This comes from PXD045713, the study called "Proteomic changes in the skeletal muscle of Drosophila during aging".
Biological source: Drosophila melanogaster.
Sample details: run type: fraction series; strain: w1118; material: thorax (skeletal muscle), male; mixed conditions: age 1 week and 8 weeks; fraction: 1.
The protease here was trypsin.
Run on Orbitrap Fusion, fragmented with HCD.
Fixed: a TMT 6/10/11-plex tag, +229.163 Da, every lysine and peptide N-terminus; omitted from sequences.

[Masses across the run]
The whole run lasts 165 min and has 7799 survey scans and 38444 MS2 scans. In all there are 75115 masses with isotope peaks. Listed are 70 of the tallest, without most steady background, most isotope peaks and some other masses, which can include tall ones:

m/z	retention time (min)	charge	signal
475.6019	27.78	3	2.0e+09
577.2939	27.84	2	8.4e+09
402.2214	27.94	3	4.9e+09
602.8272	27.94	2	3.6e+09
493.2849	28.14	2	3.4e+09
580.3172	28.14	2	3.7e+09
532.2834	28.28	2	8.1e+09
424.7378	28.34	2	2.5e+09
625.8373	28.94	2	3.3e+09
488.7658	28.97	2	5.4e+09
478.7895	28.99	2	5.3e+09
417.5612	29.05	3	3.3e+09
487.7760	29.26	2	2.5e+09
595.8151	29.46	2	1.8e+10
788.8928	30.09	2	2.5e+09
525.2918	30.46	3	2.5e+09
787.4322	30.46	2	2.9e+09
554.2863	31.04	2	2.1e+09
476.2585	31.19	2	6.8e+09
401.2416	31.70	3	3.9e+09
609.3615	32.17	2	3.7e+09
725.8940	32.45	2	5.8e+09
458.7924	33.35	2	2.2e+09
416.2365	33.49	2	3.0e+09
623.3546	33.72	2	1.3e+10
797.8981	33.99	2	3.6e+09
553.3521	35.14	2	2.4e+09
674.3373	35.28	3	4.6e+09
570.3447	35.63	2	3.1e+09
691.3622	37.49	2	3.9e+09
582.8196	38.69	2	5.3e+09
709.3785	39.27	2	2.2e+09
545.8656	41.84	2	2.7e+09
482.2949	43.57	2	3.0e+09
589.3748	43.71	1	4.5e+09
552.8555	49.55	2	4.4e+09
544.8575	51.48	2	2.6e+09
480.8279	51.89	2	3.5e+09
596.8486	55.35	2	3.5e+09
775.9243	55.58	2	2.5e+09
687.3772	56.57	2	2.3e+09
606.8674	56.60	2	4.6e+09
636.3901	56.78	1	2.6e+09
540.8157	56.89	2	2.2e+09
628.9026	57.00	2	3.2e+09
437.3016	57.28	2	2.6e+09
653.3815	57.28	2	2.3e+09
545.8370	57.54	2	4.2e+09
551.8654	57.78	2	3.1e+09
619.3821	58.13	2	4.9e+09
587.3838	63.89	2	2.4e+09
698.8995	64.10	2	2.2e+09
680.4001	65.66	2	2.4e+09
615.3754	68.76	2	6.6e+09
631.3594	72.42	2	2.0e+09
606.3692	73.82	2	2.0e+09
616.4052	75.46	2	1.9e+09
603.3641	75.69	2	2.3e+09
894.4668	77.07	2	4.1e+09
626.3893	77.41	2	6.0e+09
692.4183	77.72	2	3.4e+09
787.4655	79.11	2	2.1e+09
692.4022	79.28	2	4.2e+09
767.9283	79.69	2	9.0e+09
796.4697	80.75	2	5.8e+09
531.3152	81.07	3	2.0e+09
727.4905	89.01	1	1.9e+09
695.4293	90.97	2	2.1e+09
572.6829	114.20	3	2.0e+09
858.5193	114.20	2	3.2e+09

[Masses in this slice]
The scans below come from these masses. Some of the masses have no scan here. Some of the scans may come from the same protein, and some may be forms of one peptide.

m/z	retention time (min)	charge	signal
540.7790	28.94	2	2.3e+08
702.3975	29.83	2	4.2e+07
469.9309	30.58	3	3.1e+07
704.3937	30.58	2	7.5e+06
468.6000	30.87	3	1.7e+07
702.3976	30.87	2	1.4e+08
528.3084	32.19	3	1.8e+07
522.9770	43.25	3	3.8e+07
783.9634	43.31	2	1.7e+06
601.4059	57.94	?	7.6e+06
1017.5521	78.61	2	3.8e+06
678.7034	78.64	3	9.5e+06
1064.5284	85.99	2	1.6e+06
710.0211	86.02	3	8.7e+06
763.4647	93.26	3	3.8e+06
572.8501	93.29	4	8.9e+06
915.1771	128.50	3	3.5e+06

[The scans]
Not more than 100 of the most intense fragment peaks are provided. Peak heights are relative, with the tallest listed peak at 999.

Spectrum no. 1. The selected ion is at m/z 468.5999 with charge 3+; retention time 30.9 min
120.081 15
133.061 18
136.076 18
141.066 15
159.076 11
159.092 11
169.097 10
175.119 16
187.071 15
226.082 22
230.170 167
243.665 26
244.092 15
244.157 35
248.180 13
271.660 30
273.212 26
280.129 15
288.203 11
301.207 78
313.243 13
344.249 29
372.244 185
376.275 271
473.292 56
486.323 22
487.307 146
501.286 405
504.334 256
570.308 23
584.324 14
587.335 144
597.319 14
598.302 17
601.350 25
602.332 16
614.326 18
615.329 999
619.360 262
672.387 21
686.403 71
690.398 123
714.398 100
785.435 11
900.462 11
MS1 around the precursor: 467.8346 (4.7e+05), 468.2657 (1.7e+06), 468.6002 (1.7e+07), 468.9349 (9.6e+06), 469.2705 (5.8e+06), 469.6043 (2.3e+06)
Assignments:
mz,ion
376.275,y_1
504.334,y_2
619.360,y_3
690.398,y_4
301.207,b_1
372.244,b_2
501.286,b_3
615.329,b_4
714.398,b_5
785.435,b_6
900.462,b_7
486.323,y_2-18
487.307,y_2-17
244.157,y_2-17^2
601.350,y_3-18
602.332,y_3-17
672.387,y_4-18
597.319,b_4-18
598.302,b_4-17
273.212,a_1
344.249,a_2
473.292,a_3
587.335,a_4
686.403,a_5
159.076,internal-AD-28
187.071,internal-AD
226.082,internal-EN-18
244.092,internal-EN
230.170,tag ion
Best hit: AAENVADQK (prob. 99%)

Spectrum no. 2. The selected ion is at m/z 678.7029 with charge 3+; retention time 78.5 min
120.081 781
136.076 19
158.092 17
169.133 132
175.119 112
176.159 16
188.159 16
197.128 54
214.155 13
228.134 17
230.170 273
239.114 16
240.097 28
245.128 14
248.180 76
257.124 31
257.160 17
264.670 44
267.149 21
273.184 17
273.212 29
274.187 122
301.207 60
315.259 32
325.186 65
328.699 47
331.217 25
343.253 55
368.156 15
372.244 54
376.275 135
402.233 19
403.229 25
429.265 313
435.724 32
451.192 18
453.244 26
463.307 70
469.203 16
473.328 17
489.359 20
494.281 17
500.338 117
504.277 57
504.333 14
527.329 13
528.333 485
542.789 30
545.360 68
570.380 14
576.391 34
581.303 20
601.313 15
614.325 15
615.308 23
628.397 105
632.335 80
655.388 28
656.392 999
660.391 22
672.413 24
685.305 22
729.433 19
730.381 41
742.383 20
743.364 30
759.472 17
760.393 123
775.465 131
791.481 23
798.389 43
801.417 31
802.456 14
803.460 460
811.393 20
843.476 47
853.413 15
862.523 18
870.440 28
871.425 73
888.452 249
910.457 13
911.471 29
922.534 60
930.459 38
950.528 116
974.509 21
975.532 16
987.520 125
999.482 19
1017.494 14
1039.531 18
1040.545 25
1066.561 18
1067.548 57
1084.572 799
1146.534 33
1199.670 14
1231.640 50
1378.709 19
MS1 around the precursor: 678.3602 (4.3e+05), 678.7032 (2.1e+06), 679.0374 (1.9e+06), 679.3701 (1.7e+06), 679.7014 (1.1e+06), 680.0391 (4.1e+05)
Assignments:
mz,ion
175.119,y_1
274.187,y_2
403.229,y_3
504.277,y_4
632.335,y_5
760.393,y_6
888.452,y_7
987.520,y_8
1084.572,y_9
542.789,y_9^2
1231.640,y_10
1378.709,y_11
301.207,b_1
372.244,b_2
429.265,b_3
528.333,b_4
656.392,b_5
803.460,b_6
950.528,b_7
158.092,y_1-17
257.160,y_2-17
614.325,y_5-18
615.308,y_5-17
742.383,y_6-18
743.364,y_6-17
870.440,y_7-18
871.425,y_7-17
435.724,y_7-18^2
1066.561,y_9-18
1067.548,y_9-17
273.212,a_1
500.338,a_4
628.397,a_5
775.465,a_6
922.534,a_7
169.133,internal-PV-28
197.128,internal-PV
228.134,internal-VQ
245.128,internal-FP
257.124,internal-QQ
325.186,internal-PVQ
453.244,internal-PVQQ
581.303,internal-PVQQQ
120.081,F immonium
230.170,tag ion
Best hit: AAGVQFFPVQQQTEVR (prob. 99%)

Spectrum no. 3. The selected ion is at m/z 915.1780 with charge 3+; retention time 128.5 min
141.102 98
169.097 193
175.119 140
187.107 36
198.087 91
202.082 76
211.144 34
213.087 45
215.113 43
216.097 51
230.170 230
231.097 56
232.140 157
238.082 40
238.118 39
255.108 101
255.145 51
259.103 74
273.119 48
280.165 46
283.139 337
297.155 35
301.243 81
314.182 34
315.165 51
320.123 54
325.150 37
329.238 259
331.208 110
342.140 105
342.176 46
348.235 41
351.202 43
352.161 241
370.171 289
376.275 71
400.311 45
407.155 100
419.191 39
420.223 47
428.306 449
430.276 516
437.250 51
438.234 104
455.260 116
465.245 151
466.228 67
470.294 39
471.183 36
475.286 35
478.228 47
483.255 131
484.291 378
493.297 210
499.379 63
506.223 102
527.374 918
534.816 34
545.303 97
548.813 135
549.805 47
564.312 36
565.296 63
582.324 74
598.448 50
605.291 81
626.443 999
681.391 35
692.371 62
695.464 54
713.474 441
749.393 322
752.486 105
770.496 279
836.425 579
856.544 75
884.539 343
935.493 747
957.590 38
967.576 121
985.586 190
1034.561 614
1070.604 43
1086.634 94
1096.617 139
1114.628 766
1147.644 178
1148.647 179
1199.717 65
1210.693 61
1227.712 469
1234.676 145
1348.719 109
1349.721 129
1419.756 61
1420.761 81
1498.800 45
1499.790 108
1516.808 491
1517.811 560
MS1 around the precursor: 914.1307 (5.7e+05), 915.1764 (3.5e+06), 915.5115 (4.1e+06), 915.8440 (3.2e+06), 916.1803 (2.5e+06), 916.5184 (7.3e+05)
Assignments:
mz,ion
175.119,y_1
232.140,y_2
331.208,y_3
430.276,y_4
545.303,y_5
692.371,y_6
749.393,y_7
836.425,y_8
935.493,y_9
1034.561,y_10
1147.644,y_11
1234.676,y_12
1348.719,y_13
1419.756,y_14
1516.808,y_15
329.238,b_1
428.306,b_2
527.374,b_3
626.443,b_4
713.474,b_5
770.496,b_6
884.539,b_7
985.586,b_8
1114.628,b_9
1227.712,b_10
215.113,y_2-17
314.182,y_3-17
1498.800,y_15-18
1499.790,y_15-17
695.464,b_5-18
752.486,b_6-18
967.576,b_8-18
1096.617,b_9-18
1210.693,b_10-17
301.243,a_1
400.311,a_2
499.379,a_3
598.448,a_4
856.544,a_7
957.590,a_8
1086.634,a_9
1199.717,a_10
141.102,internal-PA-28
169.097,internal-PA
187.107,internal-VS
198.087,internal-NT-18
202.082,internal-NS
211.144,internal-LP
213.087,internal-TE-18
216.097,internal-NT
231.097,internal-TE
255.108,internal-GNT-18
259.103,internal-SGN
273.119,internal-GNT
283.139,internal-PAN
297.155,internal-NSL-18
315.165,internal-NSL
320.123,internal-GFD
370.171,internal-PANS
407.155,internal-SGFD
419.191,internal-GFDV
483.255,internal-PANSL
582.324,internal-PANSLV
230.170,tag ion
1148.647,y_11 M+1
1349.721,y_13 M+1
1420.761,y_14 M+1
1517.811,y_15 M+1
Best hit: VVVVSGNTELPANSLVVSGFDVVGR (prob. 99%)

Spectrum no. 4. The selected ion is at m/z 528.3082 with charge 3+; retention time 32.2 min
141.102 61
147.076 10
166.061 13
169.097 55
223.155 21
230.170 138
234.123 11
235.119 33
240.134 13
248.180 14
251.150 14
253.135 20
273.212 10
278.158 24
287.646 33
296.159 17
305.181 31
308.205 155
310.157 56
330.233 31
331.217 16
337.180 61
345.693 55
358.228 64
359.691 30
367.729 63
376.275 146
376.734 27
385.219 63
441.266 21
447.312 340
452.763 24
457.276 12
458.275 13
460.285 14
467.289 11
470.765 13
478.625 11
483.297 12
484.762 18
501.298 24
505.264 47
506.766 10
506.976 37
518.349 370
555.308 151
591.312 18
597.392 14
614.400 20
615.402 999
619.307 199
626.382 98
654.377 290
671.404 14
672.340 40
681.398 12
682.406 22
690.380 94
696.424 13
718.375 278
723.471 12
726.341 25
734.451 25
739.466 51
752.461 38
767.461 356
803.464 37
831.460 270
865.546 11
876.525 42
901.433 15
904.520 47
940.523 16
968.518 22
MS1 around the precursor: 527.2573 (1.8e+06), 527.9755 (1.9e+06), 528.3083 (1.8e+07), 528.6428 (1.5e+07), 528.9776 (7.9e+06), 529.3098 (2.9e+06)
Assignments:
mz,ion
376.275,y_1
447.312,y_2
518.349,y_3
615.402,y_4
308.205,y_4^2
752.461,y_5
376.734,y_5^2
865.546,y_6
358.228,b_1
505.264,b_2
619.307,b_3
718.375,b_4
831.460,b_5
968.518,b_6
484.762,b_6^2
597.392,y_4-18
441.266,b_2-64
555.308,b_3-64
654.377,b_4-64
767.461,b_5-64
904.520,b_6-64
330.233,a_1
591.312,a_3
690.380,a_4
803.464,a_5
940.523,a_6
506.976,precursor-64^3
141.102,internal-PA-28
169.097,internal-PA
223.155,internal-LH-28
235.119,internal-HP
240.134,internal-PAA
251.150,internal-LH
230.170,tag ion
Best hit: QM(+15.99)NVLHPAAK (prob. 99%)

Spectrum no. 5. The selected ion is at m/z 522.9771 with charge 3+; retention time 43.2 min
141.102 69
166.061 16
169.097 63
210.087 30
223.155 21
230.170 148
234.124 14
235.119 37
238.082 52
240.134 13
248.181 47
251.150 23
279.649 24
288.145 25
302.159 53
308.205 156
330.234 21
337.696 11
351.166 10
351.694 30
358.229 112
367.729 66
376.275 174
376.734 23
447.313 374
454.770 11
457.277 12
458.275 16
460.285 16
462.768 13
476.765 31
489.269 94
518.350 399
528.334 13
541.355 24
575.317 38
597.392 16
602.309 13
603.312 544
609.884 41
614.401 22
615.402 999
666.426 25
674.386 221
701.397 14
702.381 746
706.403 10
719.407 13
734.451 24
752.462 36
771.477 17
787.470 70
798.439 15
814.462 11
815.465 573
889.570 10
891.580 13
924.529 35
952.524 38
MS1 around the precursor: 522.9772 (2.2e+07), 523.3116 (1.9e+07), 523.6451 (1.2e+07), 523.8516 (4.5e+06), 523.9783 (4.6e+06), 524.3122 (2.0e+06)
Compared with scan 4, the neutral mass is about 15.99 Da lighter. Recurring here: scan 4's b_1, y_1, y_2, y_3, y_4, y_4^2, y_5 and y_5^2. Shifted by that mass: scan 4's b_2 to 489.269, b_3 to 603.312, b_4 to 702.381, b_5 to 815.465, b_6 to 952.524.
Assignments:
mz,ion
376.275,y_1
447.313,y_2
518.350,y_3
615.402,y_4
308.205,y_4^2
752.462,y_5
376.734,y_5^2
358.229,b_1
489.269,b_2
603.312,b_3
702.381,b_4
815.465,b_5
952.524,b_6
476.765,b_6^2
597.392,y_4-18
798.439,b_5-17
330.234,a_1
575.317,a_3
674.386,a_4
787.470,a_5
924.529,a_6
141.102,internal-PA-28
169.097,internal-PA
223.155,internal-LH-28
235.119,internal-HP
240.134,internal-PAA
251.150,internal-LH
230.170,tag ion
Best hit: QMNVLHPAAK (prob. 99%)

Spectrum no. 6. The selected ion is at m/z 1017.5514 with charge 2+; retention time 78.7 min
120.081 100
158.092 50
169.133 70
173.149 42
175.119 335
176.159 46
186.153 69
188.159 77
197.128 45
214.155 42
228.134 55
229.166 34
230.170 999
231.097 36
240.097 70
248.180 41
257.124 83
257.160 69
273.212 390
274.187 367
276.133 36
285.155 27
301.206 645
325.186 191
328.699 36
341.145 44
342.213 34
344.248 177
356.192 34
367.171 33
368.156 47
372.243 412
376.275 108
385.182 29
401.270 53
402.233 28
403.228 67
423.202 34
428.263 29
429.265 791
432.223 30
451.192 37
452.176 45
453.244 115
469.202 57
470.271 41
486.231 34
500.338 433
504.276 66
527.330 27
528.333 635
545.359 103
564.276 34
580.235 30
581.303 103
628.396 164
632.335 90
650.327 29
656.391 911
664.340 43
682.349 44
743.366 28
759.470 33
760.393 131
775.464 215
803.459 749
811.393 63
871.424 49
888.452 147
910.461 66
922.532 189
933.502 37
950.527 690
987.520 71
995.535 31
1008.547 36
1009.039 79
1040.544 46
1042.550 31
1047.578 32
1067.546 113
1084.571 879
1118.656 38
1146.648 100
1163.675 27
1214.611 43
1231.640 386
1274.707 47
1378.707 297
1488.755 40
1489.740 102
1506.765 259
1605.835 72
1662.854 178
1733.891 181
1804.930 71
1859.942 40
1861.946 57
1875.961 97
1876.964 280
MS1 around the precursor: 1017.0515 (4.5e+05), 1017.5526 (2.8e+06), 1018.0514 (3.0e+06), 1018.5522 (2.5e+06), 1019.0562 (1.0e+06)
Same neutral mass as scan 2, at another charge and at about the same time. Shared peaks include scan 2's y_4, y_5, y_6, y_7, y_8, y_9, y_10 and y_11.
Assignments:
mz,ion
175.119,y_1
274.187,y_2
403.228,y_3
504.276,y_4
632.335,y_5
760.393,y_6
888.452,y_7
987.520,y_8
1084.571,y_9
1231.640,y_10
1378.707,y_11
1506.765,y_12
1605.835,y_13
1662.854,y_14
1733.891,y_15
301.206,b_1
372.243,b_2
429.265,b_3
528.333,b_4
656.391,b_5
803.459,b_6
950.527,b_7
1047.578,b_8
1146.648,b_9
1274.707,b_10
158.092,y_1-17
257.160,y_2-17
743.366,y_6-17
871.424,y_7-17
1067.546,y_9-17
1214.611,y_10-17
1488.755,y_12-18
1489.740,y_12-17
933.502,b_7-17
273.212,a_1
344.248,a_2
401.270,a_3
500.338,a_4
628.396,a_5
775.464,a_6
922.532,a_7
1118.656,a_9
1008.547,precursor-18^2
1009.039,precursor-17^2
169.133,internal-PV-28
197.128,internal-PV
228.134,internal-VQ
231.097,internal-TE
257.124,internal-QQ
276.133,internal-QF
285.155,internal-GVQ
325.186,internal-PVQ
356.192,internal-VQQ
385.182,internal-QQQ
423.202,internal-QFF
432.223,internal-GVQF
453.244,internal-PVQQ
486.231,internal-QQQT
581.303,internal-PVQQQ
682.349,internal-PVQQQT
120.081,F immonium
230.170,tag ion
Best hit: AAGVQFFPVQQQTEVR (prob. 99%)

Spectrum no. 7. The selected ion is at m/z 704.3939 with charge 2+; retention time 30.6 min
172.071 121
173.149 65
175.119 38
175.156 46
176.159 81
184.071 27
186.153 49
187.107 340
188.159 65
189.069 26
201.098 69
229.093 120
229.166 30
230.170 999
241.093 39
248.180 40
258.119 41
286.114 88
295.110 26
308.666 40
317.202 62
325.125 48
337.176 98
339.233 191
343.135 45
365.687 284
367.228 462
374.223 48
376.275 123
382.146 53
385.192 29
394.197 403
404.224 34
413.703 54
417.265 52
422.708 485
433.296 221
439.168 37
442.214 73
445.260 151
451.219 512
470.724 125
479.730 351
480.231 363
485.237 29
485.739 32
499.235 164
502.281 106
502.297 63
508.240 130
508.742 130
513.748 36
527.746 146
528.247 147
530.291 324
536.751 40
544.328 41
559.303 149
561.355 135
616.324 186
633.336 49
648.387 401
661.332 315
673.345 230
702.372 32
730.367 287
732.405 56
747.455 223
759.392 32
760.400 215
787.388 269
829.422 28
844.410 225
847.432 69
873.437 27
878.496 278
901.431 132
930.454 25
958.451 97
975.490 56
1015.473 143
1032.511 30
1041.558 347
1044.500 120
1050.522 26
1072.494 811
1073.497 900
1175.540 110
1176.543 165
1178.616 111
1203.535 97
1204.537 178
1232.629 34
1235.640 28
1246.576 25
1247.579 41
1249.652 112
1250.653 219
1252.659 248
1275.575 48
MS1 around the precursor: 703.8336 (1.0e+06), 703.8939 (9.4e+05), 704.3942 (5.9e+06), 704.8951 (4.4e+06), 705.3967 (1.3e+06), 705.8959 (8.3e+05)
Assignments:
mz,ion
376.275,y_1
433.296,y_2
561.355,y_3
648.387,y_4
747.455,y_5
878.496,y_6
1041.558,y_7
367.228,b_1
530.291,b_2
661.332,b_3
760.400,b_4
847.432,b_5
975.490,b_6
1032.511,b_7
544.328,y_3-17
829.422,b_5-18
339.233,a_1
502.297,a_2
633.336,a_3
732.405,a_4
230.170,tag ion
Best hit: HYMVSQGK (prob. 99%)

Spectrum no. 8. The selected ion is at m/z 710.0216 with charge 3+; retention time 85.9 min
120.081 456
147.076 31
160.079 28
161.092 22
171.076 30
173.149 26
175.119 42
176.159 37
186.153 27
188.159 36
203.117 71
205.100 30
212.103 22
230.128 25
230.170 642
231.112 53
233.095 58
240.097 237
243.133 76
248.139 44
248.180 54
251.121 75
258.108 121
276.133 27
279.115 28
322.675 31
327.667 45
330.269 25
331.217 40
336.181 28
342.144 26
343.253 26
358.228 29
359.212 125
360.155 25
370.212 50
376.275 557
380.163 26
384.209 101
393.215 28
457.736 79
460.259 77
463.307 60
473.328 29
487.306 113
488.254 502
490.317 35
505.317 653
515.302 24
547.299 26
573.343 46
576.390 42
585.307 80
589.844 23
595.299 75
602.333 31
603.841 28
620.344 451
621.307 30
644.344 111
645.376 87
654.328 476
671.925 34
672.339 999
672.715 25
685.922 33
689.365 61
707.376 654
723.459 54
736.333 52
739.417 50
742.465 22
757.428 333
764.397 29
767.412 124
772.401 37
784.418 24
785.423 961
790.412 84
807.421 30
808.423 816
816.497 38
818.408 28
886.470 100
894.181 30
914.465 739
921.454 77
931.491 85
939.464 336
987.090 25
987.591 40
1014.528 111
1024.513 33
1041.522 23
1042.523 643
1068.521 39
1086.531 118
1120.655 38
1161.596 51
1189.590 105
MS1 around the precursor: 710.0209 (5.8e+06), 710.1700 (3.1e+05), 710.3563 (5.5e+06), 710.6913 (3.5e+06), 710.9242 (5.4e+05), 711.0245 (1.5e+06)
Assignments:
mz,ion
376.275,y_1
505.317,y_2
620.344,y_3
707.376,y_4
808.423,y_5
939.464,y_6
1086.531,y_7
359.212,b_1
488.254,b_2
585.307,b_3
672.339,b_4
785.423,b_5
914.465,b_6
1042.523,b_7
1189.590,b_8
487.306,y_2-18
602.333,y_3-18
689.365,y_4-18
790.412,y_5-18
921.454,y_6-18
1068.521,y_7-18
654.328,b_4-18
767.412,b_5-18
1024.513,b_7-18
331.217,a_1
460.259,a_2
644.344,a_4
757.428,a_5
886.470,a_6
1014.528,a_7
1161.596,a_8
205.100,internal-MT-28
233.095,internal-MT
240.097,internal-EQ-18
243.133,internal-IE
248.139,internal-QF-28
251.121,internal-FM-28
258.108,internal-EQ
276.133,internal-QF
279.115,internal-FM
380.163,internal-FMT
120.081,F immonium
230.170,tag ion
Best hit: EEPSIEQFMTSDEK (prob. 99%)

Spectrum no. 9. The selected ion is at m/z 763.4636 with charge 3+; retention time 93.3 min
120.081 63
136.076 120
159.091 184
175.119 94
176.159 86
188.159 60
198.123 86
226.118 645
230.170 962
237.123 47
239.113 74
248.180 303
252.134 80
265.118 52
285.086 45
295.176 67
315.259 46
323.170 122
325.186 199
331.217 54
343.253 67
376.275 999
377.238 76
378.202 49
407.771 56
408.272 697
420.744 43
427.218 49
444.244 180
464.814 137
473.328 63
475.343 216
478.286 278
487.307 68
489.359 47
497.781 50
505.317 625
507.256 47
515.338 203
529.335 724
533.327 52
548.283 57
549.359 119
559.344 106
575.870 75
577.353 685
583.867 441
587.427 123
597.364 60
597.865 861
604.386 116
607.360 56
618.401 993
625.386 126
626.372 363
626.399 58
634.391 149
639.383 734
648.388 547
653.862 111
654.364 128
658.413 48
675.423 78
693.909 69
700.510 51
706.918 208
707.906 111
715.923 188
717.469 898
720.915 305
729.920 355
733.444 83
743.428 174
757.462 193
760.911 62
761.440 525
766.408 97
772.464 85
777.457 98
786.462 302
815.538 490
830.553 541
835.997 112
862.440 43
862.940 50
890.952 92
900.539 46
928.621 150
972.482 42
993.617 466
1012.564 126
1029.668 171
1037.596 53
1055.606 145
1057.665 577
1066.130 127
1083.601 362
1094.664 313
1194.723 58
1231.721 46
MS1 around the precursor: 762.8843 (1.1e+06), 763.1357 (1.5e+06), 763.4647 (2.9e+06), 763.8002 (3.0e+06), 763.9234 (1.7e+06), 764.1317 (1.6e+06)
Assignments:
mz,ion
376.275,y_1
505.317,y_2
618.401,y_3
717.469,y_4
830.553,y_5
993.617,y_6
1094.664,y_7
1231.721,y_8
587.427,b_1
700.510,b_2
815.538,b_3
408.272,b_3^2
928.621,b_4
464.814,b_4^2
1057.665,b_5
529.335,b_5^2
1194.723,b_6
597.865,b_6^2
648.388,b_7^2
729.920,b_8^2
786.462,b_9^2
835.997,b_10^2
487.307,y_2-18
607.360,y_8-18^2
639.383,b_7-18^2
720.915,b_8-18^2
777.457,b_9-18^2
1029.668,a_5
757.462,precursor-18^3
237.123,internal-TY-28
239.113,internal-HT
265.118,internal-TY
378.202,internal-TYL
136.076,Y immonium
230.170,tag ion
Best hit: KLDLEHTYLVLEK (prob. 99%)

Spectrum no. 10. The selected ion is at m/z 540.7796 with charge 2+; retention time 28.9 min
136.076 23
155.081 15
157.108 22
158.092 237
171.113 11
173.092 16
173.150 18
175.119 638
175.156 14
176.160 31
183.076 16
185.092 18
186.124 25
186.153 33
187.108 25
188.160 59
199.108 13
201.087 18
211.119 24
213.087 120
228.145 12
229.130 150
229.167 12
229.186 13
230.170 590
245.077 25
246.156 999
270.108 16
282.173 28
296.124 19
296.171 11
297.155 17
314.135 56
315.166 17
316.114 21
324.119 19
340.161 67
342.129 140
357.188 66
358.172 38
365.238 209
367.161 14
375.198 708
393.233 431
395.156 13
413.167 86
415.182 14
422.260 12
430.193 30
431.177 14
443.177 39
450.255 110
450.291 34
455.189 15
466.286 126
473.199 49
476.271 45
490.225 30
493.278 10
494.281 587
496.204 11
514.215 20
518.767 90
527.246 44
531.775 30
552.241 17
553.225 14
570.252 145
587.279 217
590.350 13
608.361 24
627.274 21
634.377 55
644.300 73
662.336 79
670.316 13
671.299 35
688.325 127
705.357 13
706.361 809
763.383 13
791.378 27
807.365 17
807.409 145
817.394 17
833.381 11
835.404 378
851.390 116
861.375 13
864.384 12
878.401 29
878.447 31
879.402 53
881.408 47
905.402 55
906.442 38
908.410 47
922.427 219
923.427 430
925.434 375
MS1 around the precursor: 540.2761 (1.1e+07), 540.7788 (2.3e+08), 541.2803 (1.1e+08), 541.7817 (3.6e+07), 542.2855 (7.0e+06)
Assignments:
mz,ion
175.119,y_1
246.156,y_2
375.198,y_3
490.225,y_4
587.279,y_5
688.325,y_6
393.233,b_1
494.281,b_2
706.361,b_4
835.404,b_5
906.442,b_6
157.108,y_1-18
158.092,y_1-17
228.145,y_2-18
229.130,y_2-17
357.188,y_3-18
358.172,y_3-17
473.199,y_4-17
570.252,y_5-17
670.316,y_6-18
671.299,y_6-17
476.271,b_2-18
817.394,b_5-18
365.238,a_1
466.286,a_2
807.409,a_5
878.447,a_6
531.775,precursor-18^2
171.113,internal-TP-28
173.092,internal-EA-28
183.076,internal-EA-18
185.092,internal-PD-28
199.108,internal-TP
201.087,internal-EA
213.087,internal-PD
245.077,internal-DE
296.124,internal-TPD-18
314.135,internal-TPD
316.114,internal-DEA
324.119,internal-PDE-18
342.129,internal-PDE
413.167,internal-PDEA
443.177,internal-TPDE
136.076,Y immonium
230.170,tag ion
Best hit: YTPDEAR (prob. 99%)

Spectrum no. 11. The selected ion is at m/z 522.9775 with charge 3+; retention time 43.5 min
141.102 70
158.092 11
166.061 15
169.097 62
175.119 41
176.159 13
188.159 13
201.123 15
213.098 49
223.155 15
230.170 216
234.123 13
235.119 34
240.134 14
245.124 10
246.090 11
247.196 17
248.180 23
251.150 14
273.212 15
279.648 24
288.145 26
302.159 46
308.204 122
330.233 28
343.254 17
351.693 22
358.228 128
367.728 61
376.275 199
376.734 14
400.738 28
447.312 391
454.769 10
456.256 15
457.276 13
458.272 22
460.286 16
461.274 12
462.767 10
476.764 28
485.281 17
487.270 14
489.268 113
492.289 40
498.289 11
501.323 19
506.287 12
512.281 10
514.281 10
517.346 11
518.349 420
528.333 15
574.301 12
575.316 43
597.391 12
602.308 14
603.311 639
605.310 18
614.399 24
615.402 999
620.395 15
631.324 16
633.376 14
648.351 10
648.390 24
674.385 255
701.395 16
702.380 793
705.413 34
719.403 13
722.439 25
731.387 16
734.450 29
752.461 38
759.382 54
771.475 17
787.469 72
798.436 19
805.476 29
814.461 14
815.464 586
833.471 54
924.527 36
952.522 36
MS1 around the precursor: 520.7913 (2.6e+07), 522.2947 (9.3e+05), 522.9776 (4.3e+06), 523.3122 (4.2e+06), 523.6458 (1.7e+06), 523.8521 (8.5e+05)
The same precursor as scan 5 and at about the same time. Shared peaks include scan 5's b_6^2, y_1, y_2, y_3, y_4, y_4^2, y_5 and y_5^2.
Assignments:
mz,ion
376.275,y_1
447.312,y_2
518.349,y_3
615.402,y_4
308.204,y_4^2
752.461,y_5
376.734,y_5^2
358.228,b_1
489.268,b_2
603.311,b_3
702.380,b_4
815.464,b_5
952.522,b_6
476.764,b_6^2
501.323,y_3-17
597.391,y_4-18
798.436,b_5-17
330.233,a_1
461.274,a_2
575.316,a_3
674.385,a_4
787.469,a_5
924.527,a_6
141.102,internal-PA-28
169.097,internal-PA
223.155,internal-LH-28
235.119,internal-HP
240.134,internal-PAA
246.090,internal-MN
251.150,internal-LH
230.170,tag ion
Best hit: QMNVLHPAAK (prob. 99%)

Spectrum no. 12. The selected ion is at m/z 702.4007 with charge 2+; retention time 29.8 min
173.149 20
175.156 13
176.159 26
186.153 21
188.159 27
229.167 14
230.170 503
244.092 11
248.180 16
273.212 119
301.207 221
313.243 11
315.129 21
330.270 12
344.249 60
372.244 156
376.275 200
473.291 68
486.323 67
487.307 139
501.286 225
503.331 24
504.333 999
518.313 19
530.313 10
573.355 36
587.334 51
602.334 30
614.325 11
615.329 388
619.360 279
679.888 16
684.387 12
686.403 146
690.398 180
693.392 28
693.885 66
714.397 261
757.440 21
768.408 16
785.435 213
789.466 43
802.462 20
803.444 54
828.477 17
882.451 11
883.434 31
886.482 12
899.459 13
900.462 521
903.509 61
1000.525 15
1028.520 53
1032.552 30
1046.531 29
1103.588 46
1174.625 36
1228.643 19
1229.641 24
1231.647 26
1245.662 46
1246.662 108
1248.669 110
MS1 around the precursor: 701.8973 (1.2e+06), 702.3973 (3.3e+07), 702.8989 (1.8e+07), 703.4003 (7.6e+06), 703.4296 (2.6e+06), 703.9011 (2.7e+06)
The same neutral mass as scan 1, at another charge. The peaks in common include that scan's b_4, b_5, b_6, b_7, y_1, y_2, y_3 and y_4.
Assignments:
mz,ion
376.275,y_1
504.333,y_2
619.360,y_3
690.398,y_4
789.466,y_5
903.509,y_6
1032.552,y_7
1103.588,y_8
301.207,b_1
372.244,b_2
501.286,b_3
615.329,b_4
714.397,b_5
785.435,b_6
900.462,b_7
1028.520,b_8
486.323,y_2-18
487.307,y_2-17
602.334,y_3-17
886.482,y_6-17
768.408,b_6-17
882.451,b_7-18
883.434,b_7-17
273.212,a_1
344.249,a_2
473.291,a_3
587.334,a_4
686.403,a_5
757.440,a_6
1000.525,a_8
693.392,precursor-18^2
693.885,precursor-17^2
244.092,internal-EN
315.129,internal-AEN
230.170,tag ion
Best hit: AAENVADQK (prob. 99%)

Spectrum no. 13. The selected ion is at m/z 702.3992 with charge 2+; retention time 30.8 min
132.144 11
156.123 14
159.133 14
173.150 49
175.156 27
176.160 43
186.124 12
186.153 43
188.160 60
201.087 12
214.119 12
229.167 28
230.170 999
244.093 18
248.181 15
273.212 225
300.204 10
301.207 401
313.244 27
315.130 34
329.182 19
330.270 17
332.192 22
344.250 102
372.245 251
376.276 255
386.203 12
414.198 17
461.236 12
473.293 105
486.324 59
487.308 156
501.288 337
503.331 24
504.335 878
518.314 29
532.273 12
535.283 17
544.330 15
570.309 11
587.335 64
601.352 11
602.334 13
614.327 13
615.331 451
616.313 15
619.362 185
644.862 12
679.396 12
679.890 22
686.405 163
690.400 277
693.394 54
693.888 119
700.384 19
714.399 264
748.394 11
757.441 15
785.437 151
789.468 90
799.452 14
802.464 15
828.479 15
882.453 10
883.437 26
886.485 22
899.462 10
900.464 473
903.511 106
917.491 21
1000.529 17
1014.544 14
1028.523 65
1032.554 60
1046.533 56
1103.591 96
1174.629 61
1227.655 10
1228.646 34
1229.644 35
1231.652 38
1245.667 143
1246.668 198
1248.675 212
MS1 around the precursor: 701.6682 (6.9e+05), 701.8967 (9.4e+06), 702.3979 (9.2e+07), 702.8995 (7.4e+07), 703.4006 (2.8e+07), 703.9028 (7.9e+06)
The same precursor as scan 12. Shared peaks include that scan's y_1, y_2, y_3, y_4, y_5, y_6, y_7 and y_8.
Assignments:
mz,ion
376.276,y_1
504.335,y_2
619.362,y_3
690.400,y_4
789.468,y_5
903.511,y_6
1032.554,y_7
1103.591,y_8
301.207,b_1
372.245,b_2
501.288,b_3
615.331,b_4
714.399,b_5
785.437,b_6
900.464,b_7
1028.523,b_8
486.324,y_2-18
487.308,y_2-17
601.352,y_3-18
602.334,y_3-17
886.485,y_6-17
1014.544,y_7-18
882.453,b_7-18
883.437,b_7-17
273.212,a_1
344.250,a_2
473.293,a_3
587.335,a_4
686.405,a_5
757.441,a_6
1000.529,a_8
693.394,precursor-18^2
693.888,precursor-17^2
186.124,internal-NV-28
201.087,internal-AE
214.119,internal-NV
244.093,internal-EN
315.130,internal-AEN
414.198,internal-AENV
230.170,tag ion
Best hit: AAENVADQK (prob. 99%)

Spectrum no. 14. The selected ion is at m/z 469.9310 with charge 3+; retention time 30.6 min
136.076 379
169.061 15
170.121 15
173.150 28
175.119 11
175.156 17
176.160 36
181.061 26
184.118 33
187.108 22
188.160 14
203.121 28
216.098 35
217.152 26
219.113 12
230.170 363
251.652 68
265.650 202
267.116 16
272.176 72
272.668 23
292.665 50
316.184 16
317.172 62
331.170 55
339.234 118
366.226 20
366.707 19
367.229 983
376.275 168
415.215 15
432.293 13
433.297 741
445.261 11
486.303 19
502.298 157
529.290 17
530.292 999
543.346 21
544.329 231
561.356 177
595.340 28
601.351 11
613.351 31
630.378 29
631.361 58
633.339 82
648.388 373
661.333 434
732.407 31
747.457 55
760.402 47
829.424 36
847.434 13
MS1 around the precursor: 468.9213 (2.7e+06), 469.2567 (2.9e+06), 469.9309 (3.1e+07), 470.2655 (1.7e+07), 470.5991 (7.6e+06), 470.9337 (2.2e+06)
Same neutral mass as scan 7, in a different charge state and at about the same time. Recurring here: scan 7's b_3, b_4, b_5, y_1, y_2, y_3, y_4 and y_5.
Assignments:
mz,ion
376.275,y_1
433.297,y_2
217.152,y_2^2
561.356,y_3
648.388,y_4
747.457,y_5
367.229,b_1
184.118,b_1^2
530.292,b_2
265.650,b_2^2
661.333,b_3
331.170,b_3^2
760.402,b_4
847.434,b_5
543.346,y_3-18
544.329,y_3-17
272.668,y_3-17^2
630.378,y_4-18
631.361,y_4-17
316.184,y_4-17^2
829.424,b_5-18
415.215,b_5-18^2
339.234,a_1
502.298,a_2
633.339,a_3
732.407,a_4
187.108,internal-VS
216.098,internal-SQ
136.076,Y immonium
230.170,tag ion
Best hit: HYMVSQGK (prob. 99%)

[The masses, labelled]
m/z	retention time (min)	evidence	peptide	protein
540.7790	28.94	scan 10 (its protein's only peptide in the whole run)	YTPDEAR	eIF1A (rests on one peptide)
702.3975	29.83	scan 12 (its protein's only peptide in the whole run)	AAENVADQK	RH51979p (Q8IGD2) (rests on one peptide)
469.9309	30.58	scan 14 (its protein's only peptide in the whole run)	HYMVSQGK	bgm (rests on one peptide)
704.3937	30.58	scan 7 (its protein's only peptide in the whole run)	HYMVSQGK	bgm (rests on one peptide)
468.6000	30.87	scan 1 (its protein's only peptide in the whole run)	AAENVADQK	RH51979p (Q8IGD2) (rests on one peptide)
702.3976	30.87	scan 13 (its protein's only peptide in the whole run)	AAENVADQK	RH51979p (Q8IGD2) (rests on one peptide)
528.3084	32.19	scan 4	QM(+15.99)NVLHPAAK	CCT4
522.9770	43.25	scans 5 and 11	QMNVLHPAAK	CCT4
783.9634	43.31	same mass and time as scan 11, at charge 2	QMNVLHPAAK	CCT4
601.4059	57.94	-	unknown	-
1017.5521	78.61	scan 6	AAGVQFFPVQQQTEVR	FI04003p (B9EQR0)
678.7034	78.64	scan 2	AAGVQFFPVQQQTEVR	FI04003p (B9EQR0)
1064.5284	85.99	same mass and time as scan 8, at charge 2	EEPSIEQFMTSDEK	MIP26177p1 (M9Z4Q3)
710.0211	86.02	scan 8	EEPSIEQFMTSDEK	MIP26177p1 (M9Z4Q3)
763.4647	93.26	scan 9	KLDLEHTYLVLEK	MIP26177p1 (M9Z4Q3)
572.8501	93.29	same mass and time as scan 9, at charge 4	KLDLEHTYLVLEK	MIP26177p1 (M9Z4Q3)
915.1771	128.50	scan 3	VVVVSGNTELPANSLVVSGFDVVGR	FI04003p (B9EQR0)

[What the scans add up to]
- Scans 2, 3 and 6: 2 peptides of FI04003p (CG1371-RA, B9EQR0). These scans cover residues 187-211 and 455-470 of its 1200 residues.
- Scans 8 and 9: 2 peptides of MIP26177p1 (CG11891-RD, M9Z4Q3). These scans cover residues 154-166 and 370-383 of its 417 residues.